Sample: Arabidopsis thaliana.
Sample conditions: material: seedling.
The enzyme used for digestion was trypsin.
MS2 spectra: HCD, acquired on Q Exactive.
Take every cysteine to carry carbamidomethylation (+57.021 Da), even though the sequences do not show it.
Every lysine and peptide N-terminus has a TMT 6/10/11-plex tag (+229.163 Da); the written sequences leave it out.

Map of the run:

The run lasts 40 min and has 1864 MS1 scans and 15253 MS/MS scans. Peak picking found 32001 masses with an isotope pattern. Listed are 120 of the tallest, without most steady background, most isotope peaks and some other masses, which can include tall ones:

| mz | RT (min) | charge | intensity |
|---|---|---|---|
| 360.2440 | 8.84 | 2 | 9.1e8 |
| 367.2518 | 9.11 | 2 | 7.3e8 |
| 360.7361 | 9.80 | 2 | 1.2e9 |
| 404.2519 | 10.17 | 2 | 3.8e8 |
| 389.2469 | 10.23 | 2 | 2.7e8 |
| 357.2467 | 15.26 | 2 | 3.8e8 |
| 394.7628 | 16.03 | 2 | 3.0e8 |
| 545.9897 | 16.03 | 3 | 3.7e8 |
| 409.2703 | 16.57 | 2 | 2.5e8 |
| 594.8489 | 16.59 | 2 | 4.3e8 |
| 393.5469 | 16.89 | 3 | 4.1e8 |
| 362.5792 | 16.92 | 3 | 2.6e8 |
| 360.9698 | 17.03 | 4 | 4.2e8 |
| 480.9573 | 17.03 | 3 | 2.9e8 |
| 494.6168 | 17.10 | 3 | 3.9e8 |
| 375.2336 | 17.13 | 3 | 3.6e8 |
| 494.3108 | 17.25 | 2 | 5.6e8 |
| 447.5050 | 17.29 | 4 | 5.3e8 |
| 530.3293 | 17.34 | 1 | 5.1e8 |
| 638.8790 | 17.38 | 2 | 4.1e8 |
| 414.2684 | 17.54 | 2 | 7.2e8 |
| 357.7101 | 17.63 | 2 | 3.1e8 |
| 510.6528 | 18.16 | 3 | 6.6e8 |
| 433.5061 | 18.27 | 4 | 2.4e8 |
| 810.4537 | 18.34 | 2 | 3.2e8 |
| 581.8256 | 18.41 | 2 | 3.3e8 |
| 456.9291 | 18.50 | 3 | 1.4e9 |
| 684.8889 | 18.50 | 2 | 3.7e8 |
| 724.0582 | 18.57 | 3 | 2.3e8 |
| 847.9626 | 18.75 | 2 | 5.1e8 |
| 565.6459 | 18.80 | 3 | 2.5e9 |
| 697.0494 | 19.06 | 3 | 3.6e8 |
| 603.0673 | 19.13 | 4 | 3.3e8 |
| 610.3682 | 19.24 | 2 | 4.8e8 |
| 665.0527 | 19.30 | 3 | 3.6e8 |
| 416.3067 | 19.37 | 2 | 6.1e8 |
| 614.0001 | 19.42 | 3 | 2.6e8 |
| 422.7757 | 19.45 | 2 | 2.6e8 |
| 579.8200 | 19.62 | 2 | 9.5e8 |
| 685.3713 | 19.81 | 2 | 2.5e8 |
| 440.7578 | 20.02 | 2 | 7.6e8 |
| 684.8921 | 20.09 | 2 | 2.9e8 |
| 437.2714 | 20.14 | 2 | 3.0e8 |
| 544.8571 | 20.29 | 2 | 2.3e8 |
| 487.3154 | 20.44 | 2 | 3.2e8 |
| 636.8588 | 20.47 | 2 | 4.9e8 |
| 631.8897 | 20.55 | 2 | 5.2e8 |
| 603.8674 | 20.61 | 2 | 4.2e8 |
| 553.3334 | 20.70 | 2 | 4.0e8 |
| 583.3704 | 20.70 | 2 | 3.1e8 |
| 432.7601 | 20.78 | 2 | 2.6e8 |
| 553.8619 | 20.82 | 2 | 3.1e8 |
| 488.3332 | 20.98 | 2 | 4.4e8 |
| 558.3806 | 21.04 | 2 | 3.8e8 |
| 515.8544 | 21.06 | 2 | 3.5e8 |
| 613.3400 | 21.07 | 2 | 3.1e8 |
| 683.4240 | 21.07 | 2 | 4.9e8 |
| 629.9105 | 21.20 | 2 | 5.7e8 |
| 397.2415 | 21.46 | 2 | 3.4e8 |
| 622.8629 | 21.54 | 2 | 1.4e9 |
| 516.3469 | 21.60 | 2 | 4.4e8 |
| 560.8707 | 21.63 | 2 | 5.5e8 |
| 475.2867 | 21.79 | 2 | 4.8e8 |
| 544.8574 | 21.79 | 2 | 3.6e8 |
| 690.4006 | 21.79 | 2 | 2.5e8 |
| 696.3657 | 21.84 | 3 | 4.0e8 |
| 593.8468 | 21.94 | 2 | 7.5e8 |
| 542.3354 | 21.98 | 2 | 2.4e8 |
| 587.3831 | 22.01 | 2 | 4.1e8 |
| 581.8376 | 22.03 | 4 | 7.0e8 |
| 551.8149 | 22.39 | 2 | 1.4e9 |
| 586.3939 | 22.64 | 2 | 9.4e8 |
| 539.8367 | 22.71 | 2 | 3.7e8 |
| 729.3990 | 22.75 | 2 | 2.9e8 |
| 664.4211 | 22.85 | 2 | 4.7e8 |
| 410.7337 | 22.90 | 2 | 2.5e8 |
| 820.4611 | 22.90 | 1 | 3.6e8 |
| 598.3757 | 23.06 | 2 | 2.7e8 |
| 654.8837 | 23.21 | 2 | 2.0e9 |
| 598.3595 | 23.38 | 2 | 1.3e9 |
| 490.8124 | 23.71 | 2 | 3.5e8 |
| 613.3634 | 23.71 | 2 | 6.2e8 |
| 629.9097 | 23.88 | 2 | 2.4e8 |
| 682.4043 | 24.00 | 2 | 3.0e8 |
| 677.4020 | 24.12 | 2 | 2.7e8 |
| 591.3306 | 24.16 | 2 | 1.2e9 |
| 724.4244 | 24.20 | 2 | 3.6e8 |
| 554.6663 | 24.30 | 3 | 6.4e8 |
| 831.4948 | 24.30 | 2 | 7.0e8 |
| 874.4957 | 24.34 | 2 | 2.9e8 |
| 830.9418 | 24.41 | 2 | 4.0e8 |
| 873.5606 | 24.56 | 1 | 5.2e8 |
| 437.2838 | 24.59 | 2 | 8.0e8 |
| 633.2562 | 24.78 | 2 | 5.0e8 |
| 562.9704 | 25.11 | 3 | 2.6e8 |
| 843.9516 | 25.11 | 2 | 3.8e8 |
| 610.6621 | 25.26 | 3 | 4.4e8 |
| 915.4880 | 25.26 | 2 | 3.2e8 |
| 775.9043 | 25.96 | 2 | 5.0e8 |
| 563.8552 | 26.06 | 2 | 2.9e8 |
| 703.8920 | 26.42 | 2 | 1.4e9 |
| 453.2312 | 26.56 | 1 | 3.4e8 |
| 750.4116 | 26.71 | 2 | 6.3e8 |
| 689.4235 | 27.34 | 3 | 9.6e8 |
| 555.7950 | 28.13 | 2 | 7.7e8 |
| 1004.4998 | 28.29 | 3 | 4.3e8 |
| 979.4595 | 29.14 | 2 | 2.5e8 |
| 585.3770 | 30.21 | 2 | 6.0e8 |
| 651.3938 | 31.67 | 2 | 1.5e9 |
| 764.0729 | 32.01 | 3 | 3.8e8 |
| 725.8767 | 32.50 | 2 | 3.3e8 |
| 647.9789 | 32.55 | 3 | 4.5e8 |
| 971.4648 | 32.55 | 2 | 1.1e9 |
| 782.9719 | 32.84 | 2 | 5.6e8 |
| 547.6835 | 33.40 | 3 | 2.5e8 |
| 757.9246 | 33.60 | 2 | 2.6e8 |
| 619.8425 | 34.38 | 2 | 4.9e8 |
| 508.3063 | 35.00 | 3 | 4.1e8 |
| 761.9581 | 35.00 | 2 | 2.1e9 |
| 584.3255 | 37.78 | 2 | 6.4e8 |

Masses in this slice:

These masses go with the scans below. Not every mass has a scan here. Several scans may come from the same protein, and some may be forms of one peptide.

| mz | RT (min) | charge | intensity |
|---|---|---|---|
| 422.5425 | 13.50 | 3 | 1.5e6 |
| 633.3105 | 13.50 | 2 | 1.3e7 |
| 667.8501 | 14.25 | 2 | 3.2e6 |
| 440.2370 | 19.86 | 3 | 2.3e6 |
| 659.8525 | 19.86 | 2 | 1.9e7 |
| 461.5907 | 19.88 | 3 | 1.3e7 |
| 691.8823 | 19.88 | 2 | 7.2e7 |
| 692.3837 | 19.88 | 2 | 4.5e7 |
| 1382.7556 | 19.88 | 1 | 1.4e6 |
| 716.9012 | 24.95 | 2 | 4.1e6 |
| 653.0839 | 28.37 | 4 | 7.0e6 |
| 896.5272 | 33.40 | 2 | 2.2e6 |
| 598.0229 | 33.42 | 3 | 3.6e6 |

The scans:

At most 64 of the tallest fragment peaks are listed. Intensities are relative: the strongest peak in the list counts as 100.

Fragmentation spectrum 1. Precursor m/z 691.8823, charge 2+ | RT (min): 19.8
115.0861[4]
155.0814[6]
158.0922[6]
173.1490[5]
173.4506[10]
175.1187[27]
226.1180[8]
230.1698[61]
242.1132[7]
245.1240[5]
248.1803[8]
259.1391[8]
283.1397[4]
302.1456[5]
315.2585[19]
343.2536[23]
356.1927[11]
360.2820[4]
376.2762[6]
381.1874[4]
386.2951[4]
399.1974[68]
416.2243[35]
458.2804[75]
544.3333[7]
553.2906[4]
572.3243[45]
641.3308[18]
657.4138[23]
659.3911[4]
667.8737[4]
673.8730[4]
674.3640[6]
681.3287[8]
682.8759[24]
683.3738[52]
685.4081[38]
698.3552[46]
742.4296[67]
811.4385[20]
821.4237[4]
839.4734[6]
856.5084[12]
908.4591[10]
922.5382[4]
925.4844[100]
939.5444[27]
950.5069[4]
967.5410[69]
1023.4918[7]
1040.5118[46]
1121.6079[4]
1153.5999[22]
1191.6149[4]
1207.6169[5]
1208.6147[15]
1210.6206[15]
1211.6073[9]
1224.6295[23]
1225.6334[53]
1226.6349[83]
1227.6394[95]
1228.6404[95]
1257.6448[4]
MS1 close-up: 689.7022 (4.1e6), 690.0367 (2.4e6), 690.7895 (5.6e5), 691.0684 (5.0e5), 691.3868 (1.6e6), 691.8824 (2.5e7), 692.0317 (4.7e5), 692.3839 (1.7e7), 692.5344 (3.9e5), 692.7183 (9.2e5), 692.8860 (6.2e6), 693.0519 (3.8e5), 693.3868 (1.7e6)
Peak annotations: 175.1187 (y1 +R); 416.2243 (y4 +PGS); 641.3308 (y6 +PQ); 698.3552 (y7 +G); 811.4385 (y8 +L); 925.4844 (y9 +N); 1040.5118 (y10 +D); 343.2536 (b1 +L); 458.2804 (b2 +D); 572.3243 (b3 +N); 685.4081 (b4 +L); 742.4296 (b5 +G); 839.4734 (b6 +P); 967.5410 (b7 +Q); 1121.6079 (b9 +PG); 158.0922 (y1-NH3); 245.1240 (y2-NH3); 302.1456 (y3-NH3); 399.1974 (y4-NH3); 681.3287 (y7-NH3); 908.4591 (y9-NH3); 1023.4918 (y10-NH3); 950.5069 (b7-NH3); 1191.6149 (b10-NH3); 315.2585 (a1); 544.3333 (a3); 657.4138 (a4); 939.5444 (a7); 682.8759 (parent-H2O(2+)); 683.3738 (parent-NH3(2+)); 155.0814 (int. GP); 226.1180 (int. PQ); 242.1132 (int. PGS); 283.1397 (int. GPQ); 230.1698 (whole tag)
Putative peptide: LDNLGPQPGSR
Confidence in the match: 99%
Next best: none found
Protein: Large ribosomal subunit protein uL15c (RPL15, P25873)

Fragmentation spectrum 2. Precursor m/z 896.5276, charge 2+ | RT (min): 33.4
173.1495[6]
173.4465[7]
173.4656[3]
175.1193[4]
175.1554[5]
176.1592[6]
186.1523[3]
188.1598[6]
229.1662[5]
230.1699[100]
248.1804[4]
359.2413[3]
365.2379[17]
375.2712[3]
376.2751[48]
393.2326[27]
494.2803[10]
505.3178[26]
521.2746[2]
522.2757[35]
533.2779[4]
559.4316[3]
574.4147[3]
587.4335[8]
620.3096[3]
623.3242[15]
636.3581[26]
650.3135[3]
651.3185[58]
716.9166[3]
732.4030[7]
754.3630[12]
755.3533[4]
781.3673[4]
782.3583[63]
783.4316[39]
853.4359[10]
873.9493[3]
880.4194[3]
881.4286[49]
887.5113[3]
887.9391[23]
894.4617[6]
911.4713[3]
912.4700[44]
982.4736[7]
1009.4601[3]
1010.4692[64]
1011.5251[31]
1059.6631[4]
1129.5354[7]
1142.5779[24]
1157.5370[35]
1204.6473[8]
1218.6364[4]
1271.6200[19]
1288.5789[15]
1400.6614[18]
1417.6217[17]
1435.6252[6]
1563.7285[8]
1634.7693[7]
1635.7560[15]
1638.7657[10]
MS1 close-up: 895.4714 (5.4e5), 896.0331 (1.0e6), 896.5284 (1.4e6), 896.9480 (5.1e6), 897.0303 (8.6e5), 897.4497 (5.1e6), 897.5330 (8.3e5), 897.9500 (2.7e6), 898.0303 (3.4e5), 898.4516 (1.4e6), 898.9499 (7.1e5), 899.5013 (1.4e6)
Peak annotations: 376.2751 (y1 +K); 574.4147 (y3 +VV); 533.2779 (b3 +STD); 620.3096 (b4 +S); 1218.6364 (b10); 887.5113 (parent-H2O(2+)); 230.1699 (whole tag)
Putative peptide: STDSVASLLDVVK
Confidence in the match: 50%
Next best: other, 50%
Protein: Cryptochrome-1 (CRY1, Q43125), if the peptide is right
Likely co-fragmented peptide: YEEMVEFMEK/2 at m/z 896.95, with 505.3178 (y2); 522.2757 (b2); 636.3581 (y3); 651.3185 (b3); 782.3583 (b4); 783.4316 (y4); 881.4286 (b5); 912.4700 (y5); 1010.4692 (b6); 1142.5779 (y7); 1157.5370 (b7); 1271.6200 (y8); 1288.5789 (b8); 1400.6614 (y9); 1417.6217 (b9)

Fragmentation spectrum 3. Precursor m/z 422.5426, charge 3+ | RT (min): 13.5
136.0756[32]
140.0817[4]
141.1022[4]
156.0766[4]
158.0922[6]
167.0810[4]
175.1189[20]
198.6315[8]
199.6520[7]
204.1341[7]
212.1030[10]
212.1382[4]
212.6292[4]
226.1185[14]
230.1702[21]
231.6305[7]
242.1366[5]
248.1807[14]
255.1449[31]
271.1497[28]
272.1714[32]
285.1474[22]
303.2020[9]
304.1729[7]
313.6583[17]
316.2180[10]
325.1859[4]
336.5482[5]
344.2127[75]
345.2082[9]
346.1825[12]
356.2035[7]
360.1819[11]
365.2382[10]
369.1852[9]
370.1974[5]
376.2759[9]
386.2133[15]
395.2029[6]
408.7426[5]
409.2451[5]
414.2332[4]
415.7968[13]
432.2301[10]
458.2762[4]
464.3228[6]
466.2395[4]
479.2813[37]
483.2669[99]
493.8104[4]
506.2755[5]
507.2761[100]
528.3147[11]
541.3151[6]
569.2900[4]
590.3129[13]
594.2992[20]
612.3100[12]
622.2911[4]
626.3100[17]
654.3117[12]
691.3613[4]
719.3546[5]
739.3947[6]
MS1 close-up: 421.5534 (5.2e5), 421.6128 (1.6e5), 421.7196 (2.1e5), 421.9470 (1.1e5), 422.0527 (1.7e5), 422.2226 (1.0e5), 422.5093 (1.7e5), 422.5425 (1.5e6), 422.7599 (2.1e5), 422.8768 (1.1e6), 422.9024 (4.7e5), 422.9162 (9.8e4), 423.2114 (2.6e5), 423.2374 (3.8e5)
Peak annotations: 175.1189 (y1 +R); 272.1714 (y2 +P); 386.2133 (y3 +N); 483.2669 (y4 +P); 242.1366 (y4(2+)); 612.3100 (y5 +E); 344.2127 (b1 +N); 507.2761 (b2 +Y); 654.3117 (b3 +M[Oxidation]); 158.0922 (y1-NH3); 255.1449 (y2-NH3); 369.1852 (y3-NH3); 466.2395 (y4-NH3); 594.2992 (y5-H2O); 590.3129 (b3-CH4SO); 719.3546 (b4-CH4SO); 316.2180 (a1); 479.2813 (a2); 626.3100 (a3); 212.1030 (int. PN); 136.0756 (imm Y); 230.1702 (whole tag)
Putative peptide: NYM[Oxidation]EPNPR
Confidence in the match: 99%
Next best: none found
Protein: Proteasome subunit beta type-7-A (PBB1, O23710) (or a close relative)

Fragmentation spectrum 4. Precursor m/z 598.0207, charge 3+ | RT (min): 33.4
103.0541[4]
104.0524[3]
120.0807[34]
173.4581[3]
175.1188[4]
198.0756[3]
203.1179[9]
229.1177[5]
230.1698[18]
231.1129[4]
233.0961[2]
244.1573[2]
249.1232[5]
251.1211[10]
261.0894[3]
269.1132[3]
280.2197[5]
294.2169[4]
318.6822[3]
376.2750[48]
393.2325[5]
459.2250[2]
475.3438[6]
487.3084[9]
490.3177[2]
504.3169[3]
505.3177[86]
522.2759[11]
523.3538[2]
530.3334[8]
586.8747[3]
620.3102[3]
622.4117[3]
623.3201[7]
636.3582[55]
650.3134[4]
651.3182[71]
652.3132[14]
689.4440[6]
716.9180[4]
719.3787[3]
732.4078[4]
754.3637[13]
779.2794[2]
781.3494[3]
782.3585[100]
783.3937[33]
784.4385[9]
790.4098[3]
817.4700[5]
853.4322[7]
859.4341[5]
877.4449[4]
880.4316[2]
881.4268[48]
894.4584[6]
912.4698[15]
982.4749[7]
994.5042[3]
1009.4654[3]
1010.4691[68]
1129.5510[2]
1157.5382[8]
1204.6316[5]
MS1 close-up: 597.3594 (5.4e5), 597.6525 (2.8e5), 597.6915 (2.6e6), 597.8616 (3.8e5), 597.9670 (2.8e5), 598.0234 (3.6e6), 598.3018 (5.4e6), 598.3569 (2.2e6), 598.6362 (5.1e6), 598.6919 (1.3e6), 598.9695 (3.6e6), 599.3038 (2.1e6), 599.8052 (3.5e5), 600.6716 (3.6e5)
Peak annotations: 376.2750 (y1 +K); 475.3438 (y2 +V); 689.4440 (y4 +DV); 586.8747 (y9(2+)); 620.3102 (b4); 719.3787 (b5 +V); 790.4098 (b6 +A); 877.4449 (b7 +S); 859.4341 (b7-H2O); 230.1698 (whole tag)
Putative peptide: STDSVASLLDVVK
Confidence in the match: 90%
Next best: none found
Protein: Cryptochrome-1 (CRY1, Q43125)
Likely co-fragmented peptide: YEEMVEFMEK/3 at m/z 598.30, with 505.3177 (y2); 522.2759 (b2); 636.3582 (y3); 651.3182 (b3); 782.3585 (b4); 881.4268 (b5); 912.4698 (y5); 1010.4691 (b6); 1157.5382 (b7)

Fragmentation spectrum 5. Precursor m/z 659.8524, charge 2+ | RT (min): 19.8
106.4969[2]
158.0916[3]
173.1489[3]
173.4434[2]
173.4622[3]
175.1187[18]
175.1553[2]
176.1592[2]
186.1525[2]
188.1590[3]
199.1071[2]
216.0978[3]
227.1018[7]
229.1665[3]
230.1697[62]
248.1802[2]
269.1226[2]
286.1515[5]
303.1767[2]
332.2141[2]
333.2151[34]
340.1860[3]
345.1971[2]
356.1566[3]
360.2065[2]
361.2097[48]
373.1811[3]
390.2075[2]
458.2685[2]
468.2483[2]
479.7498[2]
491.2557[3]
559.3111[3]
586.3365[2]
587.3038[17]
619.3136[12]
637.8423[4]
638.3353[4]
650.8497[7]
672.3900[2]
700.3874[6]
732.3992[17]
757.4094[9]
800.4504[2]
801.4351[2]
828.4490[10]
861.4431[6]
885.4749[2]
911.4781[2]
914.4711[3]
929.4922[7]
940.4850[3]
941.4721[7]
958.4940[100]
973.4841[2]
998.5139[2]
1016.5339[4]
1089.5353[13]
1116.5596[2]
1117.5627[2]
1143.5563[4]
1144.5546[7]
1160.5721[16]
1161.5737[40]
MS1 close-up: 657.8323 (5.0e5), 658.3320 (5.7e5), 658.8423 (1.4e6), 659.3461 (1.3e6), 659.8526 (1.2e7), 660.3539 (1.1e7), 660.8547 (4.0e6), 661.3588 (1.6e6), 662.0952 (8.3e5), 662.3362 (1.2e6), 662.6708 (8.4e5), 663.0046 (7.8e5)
Peak annotations: 175.1187 (y1 +R); 303.1767 (y2 +Q); 390.2075 (y3 +S); 491.2557 (y4 +T); 619.3136 (y6 +GA); 732.3992 (y7 +I); 861.4431 (y8 +E); 958.4940 (y9 +P); 479.7498 (y9(2+)); 361.2097 (b1 +M); 587.3038 (b3 +PE); 700.3874 (b4 +I); 757.4094 (b5 +G); 828.4490 (b6 +A); 929.4922 (b7 +T); 1016.5339 (b8 +S); 158.0916 (y1-NH3); 286.1515 (y2-NH3); 373.1811 (y3-NH3); 940.4850 (y9-H2O); 941.4721 (y9-NH3); 911.4781 (b7-H2O); 998.5139 (b8-H2O); 333.2151 (a1); 559.3111 (a3); 672.3900 (a4); 800.4504 (a6); 650.8497 (parent-H2O(2+)); 199.1071 (int. PE-CO); 216.0978 (int. SQ); 227.1018 (int. PE); 340.1860 (int. PEI); 230.1697 (whole tag)
Putative peptide: MPEIGATSQR
Confidence in the match: 99%
Next best: none found
Protein: Nascent polypeptide-associated complex subunit alpha-like protein 2 (At3g49470, Q94JX9)

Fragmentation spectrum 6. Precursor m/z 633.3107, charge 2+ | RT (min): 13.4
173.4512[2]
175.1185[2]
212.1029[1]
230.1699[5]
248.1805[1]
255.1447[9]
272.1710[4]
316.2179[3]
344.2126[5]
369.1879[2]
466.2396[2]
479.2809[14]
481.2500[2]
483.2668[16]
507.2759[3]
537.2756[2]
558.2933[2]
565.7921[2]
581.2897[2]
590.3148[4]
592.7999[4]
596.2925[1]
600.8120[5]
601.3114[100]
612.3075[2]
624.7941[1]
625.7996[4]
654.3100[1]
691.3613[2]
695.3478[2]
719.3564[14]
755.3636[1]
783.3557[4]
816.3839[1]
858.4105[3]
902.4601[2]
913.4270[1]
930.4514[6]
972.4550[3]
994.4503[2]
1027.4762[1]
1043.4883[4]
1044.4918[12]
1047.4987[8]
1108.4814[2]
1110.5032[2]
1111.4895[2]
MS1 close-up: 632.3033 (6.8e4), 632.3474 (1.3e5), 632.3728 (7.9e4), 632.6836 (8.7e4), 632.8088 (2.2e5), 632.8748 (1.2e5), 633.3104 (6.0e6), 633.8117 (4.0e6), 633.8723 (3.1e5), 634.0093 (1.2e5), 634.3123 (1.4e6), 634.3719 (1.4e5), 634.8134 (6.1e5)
The same neutral mass as scan 3, in a different charge state and at about the same time. Recurring here: that scan's b1, b2, b3, y1, y2, y4 and y5.
Peak annotations: 175.1185 (y1 +R); 272.1710 (y2 +P); 483.2668 (y4 +PN); 612.3075 (y5 +E); 344.2126 (b1 +N); 507.2759 (b2 +Y); 654.3100 (b3 +M[Oxidation]); 783.3557 (b4 +E); 994.4503 (b6 +PN); 255.1447 (y2-NH3); 369.1879 (y3-NH3); 466.2396 (y4-NH3); 695.3478 (y6-CH4SO); 858.4105 (y7-CH4SO); 590.3148 (b3-CH4SO); 719.3564 (b4-CH4SO); 930.4514 (b6-CH4SO); 316.2179 (a1); 479.2809 (a2); 755.3636 (a4); 601.3114 (parent-CH4SO(2+)); 624.7941 (parent-NH3(2+)); 230.1699 (whole tag)
Putative peptide: NYM[Oxidation]EPNPR
Confidence in the match: 99%
Next best: none found
Protein: Proteasome subunit beta type-7-A (PBB1, O23710) (or a close relative)

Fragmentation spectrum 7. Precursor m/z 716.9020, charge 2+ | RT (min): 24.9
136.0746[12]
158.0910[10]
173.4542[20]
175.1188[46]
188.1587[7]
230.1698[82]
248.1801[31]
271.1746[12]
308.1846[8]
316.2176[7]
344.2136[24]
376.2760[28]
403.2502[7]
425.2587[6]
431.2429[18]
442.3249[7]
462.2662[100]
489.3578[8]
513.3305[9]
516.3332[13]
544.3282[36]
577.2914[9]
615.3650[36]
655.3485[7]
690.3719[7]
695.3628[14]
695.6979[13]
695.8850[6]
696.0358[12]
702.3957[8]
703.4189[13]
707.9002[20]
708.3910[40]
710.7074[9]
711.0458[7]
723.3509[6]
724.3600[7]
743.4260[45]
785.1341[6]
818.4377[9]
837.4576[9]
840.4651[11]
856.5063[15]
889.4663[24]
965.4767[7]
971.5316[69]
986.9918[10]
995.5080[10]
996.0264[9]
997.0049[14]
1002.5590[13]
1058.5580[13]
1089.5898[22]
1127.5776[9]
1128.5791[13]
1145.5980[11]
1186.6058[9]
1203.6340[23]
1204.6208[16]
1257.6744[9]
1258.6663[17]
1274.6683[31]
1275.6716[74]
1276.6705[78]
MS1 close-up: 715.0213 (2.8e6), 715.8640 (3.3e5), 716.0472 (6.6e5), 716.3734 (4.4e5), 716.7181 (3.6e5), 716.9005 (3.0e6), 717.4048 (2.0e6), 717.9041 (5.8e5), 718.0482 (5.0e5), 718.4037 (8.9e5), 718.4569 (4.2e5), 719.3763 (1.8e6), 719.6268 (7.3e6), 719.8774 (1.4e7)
Peak annotations: 175.1188 (y1 +R); 462.2662 (y4 +SSL); 577.2914 (y5 +D); 690.3719 (y6 +L); 818.4377 (y7 +Q); 889.4663 (y8 +A); 1002.5590 (y9 +L); 1089.5898 (y10 +S); 344.2136 (b1 +N); 431.2429 (b2 +S); 544.3282 (b3 +L); 615.3650 (b4 +A); 743.4260 (b5 +Q); 856.5063 (b6 +L); 971.5316 (b7 +D); 1058.5580 (b8 +S); 1145.5980 (b9 +S); 1258.6663 (b10 +L); 158.0910 (y1-NH3); 271.1746 (y2-NH3); 1127.5776 (b9-H2O); 1128.5791 (b9-NH3); 316.2176 (a1); 403.2502 (a2); 516.3332 (a3); 707.9002 (parent-H2O(2+)); 708.3910 (parent-NH3(2+)); 230.1698 (whole tag)
Putative peptide: NSLAQLDSSLR
Confidence in the match: 99%
Next best: none found
Protein: Cryptochrome-1 (CRY1, Q43125)

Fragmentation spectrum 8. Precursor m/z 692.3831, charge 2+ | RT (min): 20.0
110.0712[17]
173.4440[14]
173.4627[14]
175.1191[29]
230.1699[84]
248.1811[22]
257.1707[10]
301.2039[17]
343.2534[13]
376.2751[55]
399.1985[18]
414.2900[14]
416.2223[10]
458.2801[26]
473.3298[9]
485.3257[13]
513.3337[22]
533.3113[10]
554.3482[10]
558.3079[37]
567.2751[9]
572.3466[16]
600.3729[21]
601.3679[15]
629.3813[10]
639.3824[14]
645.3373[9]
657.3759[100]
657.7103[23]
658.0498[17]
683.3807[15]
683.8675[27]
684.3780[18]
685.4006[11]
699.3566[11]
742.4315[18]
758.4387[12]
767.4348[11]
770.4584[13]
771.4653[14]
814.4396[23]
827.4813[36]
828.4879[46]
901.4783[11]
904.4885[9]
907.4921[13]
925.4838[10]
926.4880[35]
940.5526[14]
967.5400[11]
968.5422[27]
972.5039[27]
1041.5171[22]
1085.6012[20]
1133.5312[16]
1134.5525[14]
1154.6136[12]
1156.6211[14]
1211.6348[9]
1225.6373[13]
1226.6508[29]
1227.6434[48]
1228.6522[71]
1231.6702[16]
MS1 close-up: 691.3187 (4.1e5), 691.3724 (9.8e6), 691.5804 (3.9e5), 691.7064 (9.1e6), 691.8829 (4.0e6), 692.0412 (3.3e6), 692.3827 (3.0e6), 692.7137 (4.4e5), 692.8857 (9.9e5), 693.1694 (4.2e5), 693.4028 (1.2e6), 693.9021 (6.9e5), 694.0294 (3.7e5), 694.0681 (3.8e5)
Peak annotations: 175.1191 (y1 +R); 416.2223 (y4 +PGS); 925.4838 (y9); 343.2534 (b1 +L); 458.2801 (b2 +D); 685.4006 (b4 +NL); 742.4315 (b5 +G); 967.5400 (b7 +PQ); 399.1985 (y4-NH3); 230.1699 (whole tag); 926.4880 (y9 M+1); 968.5422 (b7 M+1)
Putative peptide: LDNLGPQPGSR selected as M+1
Confidence in the match: 75%
Next best: other, 25%
Protein: Large ribosomal subunit protein uL15c (RPL15, P25873), if the peptide is right

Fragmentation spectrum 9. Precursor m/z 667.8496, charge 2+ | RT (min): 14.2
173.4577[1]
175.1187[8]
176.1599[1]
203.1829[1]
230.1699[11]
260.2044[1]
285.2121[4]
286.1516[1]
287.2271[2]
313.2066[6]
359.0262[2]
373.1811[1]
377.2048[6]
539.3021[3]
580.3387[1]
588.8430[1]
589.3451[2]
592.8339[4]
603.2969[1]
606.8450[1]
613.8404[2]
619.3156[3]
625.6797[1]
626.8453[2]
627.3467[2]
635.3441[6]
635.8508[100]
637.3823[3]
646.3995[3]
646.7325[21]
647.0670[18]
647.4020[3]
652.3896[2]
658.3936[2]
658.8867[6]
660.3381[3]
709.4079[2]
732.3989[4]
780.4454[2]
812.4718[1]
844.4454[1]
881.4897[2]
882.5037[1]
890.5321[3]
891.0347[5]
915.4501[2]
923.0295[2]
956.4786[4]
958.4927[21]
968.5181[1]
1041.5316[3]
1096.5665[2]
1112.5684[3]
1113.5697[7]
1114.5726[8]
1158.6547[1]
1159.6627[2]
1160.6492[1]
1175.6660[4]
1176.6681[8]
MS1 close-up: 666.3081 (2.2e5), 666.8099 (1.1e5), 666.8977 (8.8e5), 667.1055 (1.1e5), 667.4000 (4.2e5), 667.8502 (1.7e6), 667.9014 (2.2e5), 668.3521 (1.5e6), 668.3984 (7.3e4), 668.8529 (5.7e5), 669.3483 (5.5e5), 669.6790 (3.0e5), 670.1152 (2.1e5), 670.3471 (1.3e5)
Compared with scan 5, this peptide measures about 15.99 Da heavier. The peaks in common include scan 5's y1, y6, y7 and y9. Moved by the same mass: that scan's b1 to 377.2048, b3 to 603.2969, b6 to 844.4454.
Peak annotations: 175.1187 (y1 +R); 619.3156 (y6); 732.3989 (y7 +I); 958.4927 (y9 +PE); 377.2048 (b1 +M[Oxidation]); 603.2969 (b3 +PE); 844.4454 (b6 +IGA); 286.1516 (y2-NH3); 373.1811 (y3-NH3); 539.3021 (b3-CH4SO); 652.3896 (b4-CH4SO); 709.4079 (b5-CH4SO); 780.4454 (b6-CH4SO); 881.4897 (b7-CH4SO); 968.5181 (b8-CH4SO); 635.8508 (parent-CH4SO(2+)); 230.1699 (whole tag)
Putative peptide: M[Oxidation]PEIGATSQR
Confidence in the match: 90%
Next best: none found
Protein: Nascent polypeptide-associated complex subunit alpha-like protein 2 (At3g49470, Q94JX9)

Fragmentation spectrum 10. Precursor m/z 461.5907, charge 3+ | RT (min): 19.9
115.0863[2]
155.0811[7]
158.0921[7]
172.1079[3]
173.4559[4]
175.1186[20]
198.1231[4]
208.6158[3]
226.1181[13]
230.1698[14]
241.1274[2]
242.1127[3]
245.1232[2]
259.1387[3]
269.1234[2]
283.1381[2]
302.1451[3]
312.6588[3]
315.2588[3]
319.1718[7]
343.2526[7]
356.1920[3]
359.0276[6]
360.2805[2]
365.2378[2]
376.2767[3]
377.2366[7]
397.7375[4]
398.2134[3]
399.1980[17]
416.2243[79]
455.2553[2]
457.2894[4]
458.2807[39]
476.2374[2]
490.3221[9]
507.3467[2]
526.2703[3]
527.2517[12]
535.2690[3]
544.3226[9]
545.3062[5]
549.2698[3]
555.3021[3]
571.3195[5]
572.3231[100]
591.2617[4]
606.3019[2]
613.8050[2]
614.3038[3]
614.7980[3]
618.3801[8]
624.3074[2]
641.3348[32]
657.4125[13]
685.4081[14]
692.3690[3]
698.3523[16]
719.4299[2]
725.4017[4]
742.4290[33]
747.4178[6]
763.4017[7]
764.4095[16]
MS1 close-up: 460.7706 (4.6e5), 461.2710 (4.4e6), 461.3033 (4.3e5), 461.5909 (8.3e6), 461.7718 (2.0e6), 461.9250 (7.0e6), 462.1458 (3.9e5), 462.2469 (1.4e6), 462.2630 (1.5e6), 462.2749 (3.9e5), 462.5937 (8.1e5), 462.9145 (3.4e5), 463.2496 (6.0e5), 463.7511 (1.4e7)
Same neutral mass as scan 1, in a different charge state and at about the same time. The peaks in common include that scan's b2, b3, b4, b5, y1, y4, y6 and y7.
Peak annotations: 175.1186 (y1 +R); 319.1718 (y3 +GS); 416.2243 (y4 +P); 208.6158 (y4(2+)); 641.3348 (y6 +PQ); 698.3523 (y7 +G); 343.2526 (b1 +L); 458.2807 (b2 +D); 572.3231 (b3 +N); 685.4081 (b4 +L); 742.4290 (b5 +G); 158.0921 (y1-NH3); 245.1232 (y2-NH3); 302.1451 (y3-NH3); 398.2134 (y4-H2O); 399.1980 (y4-NH3); 526.2703 (y5-H2O); 527.2517 (y5-NH3); 624.3074 (y6-NH3); 312.6588 (y6-NH3(2+)); 555.3021 (b3-NH3); 725.4017 (b5-NH3); 315.2588 (a1); 544.3226 (a3); 657.4125 (a4); 155.0811 (int. GP); 198.1231 (int. PQ-CO); 226.1181 (int. PQ); 242.1127 (int. PGS); 283.1381 (int. GPQ); 230.1698 (whole tag)
Putative peptide: LDNLGPQPGSR
Confidence in the match: 99%
Next best: none found
Protein: Large ribosomal subunit protein uL15c (RPL15, P25873)

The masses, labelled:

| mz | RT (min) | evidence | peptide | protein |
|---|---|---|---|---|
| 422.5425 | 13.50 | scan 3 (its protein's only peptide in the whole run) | NYM[Oxidation]EPNPR | PBB1 (or a close relative) (rests on one peptide) |
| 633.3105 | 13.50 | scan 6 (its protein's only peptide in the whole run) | NYM[Oxidation]EPNPR | PBB1 (or a close relative) (rests on one peptide) |
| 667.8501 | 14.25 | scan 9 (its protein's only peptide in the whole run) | M[Oxidation]PEIGATSQR | At3g49470 (rests on one peptide) |
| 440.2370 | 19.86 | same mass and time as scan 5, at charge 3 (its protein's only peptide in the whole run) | MPEIGATSQR | At3g49470 (rests on one peptide) |
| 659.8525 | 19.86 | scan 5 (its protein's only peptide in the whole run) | MPEIGATSQR | At3g49470 (rests on one peptide) |
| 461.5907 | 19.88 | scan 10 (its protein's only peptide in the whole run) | LDNLGPQPGSR | RPL15 (rests on one peptide) |
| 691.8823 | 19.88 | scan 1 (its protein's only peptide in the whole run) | LDNLGPQPGSR | RPL15 (rests on one peptide) |
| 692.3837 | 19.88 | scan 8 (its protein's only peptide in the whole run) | LDNLGPQPGSR selected as M+1 (uncertain) | RPL15, if the peptide is right (rests on one peptide) |
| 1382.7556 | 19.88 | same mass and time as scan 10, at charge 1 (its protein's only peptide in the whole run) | LDNLGPQPGSR | RPL15 (rests on one peptide) |
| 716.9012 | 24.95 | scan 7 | NSLAQLDSSLR | CRY1 |
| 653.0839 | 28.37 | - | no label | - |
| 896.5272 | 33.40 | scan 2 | STDSVASLLDVVK (only a guess) | CRY1, if the peptide is right |
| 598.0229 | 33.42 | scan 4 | STDSVASLLDVVK | CRY1 |

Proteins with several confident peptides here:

- Scans 4 and 7: 2 peptides of Cryptochrome-1 (CRY1, Q43125). These scans cover residues 65-75 and 86-98 of its 681 residues. Scan 2 may belong here too.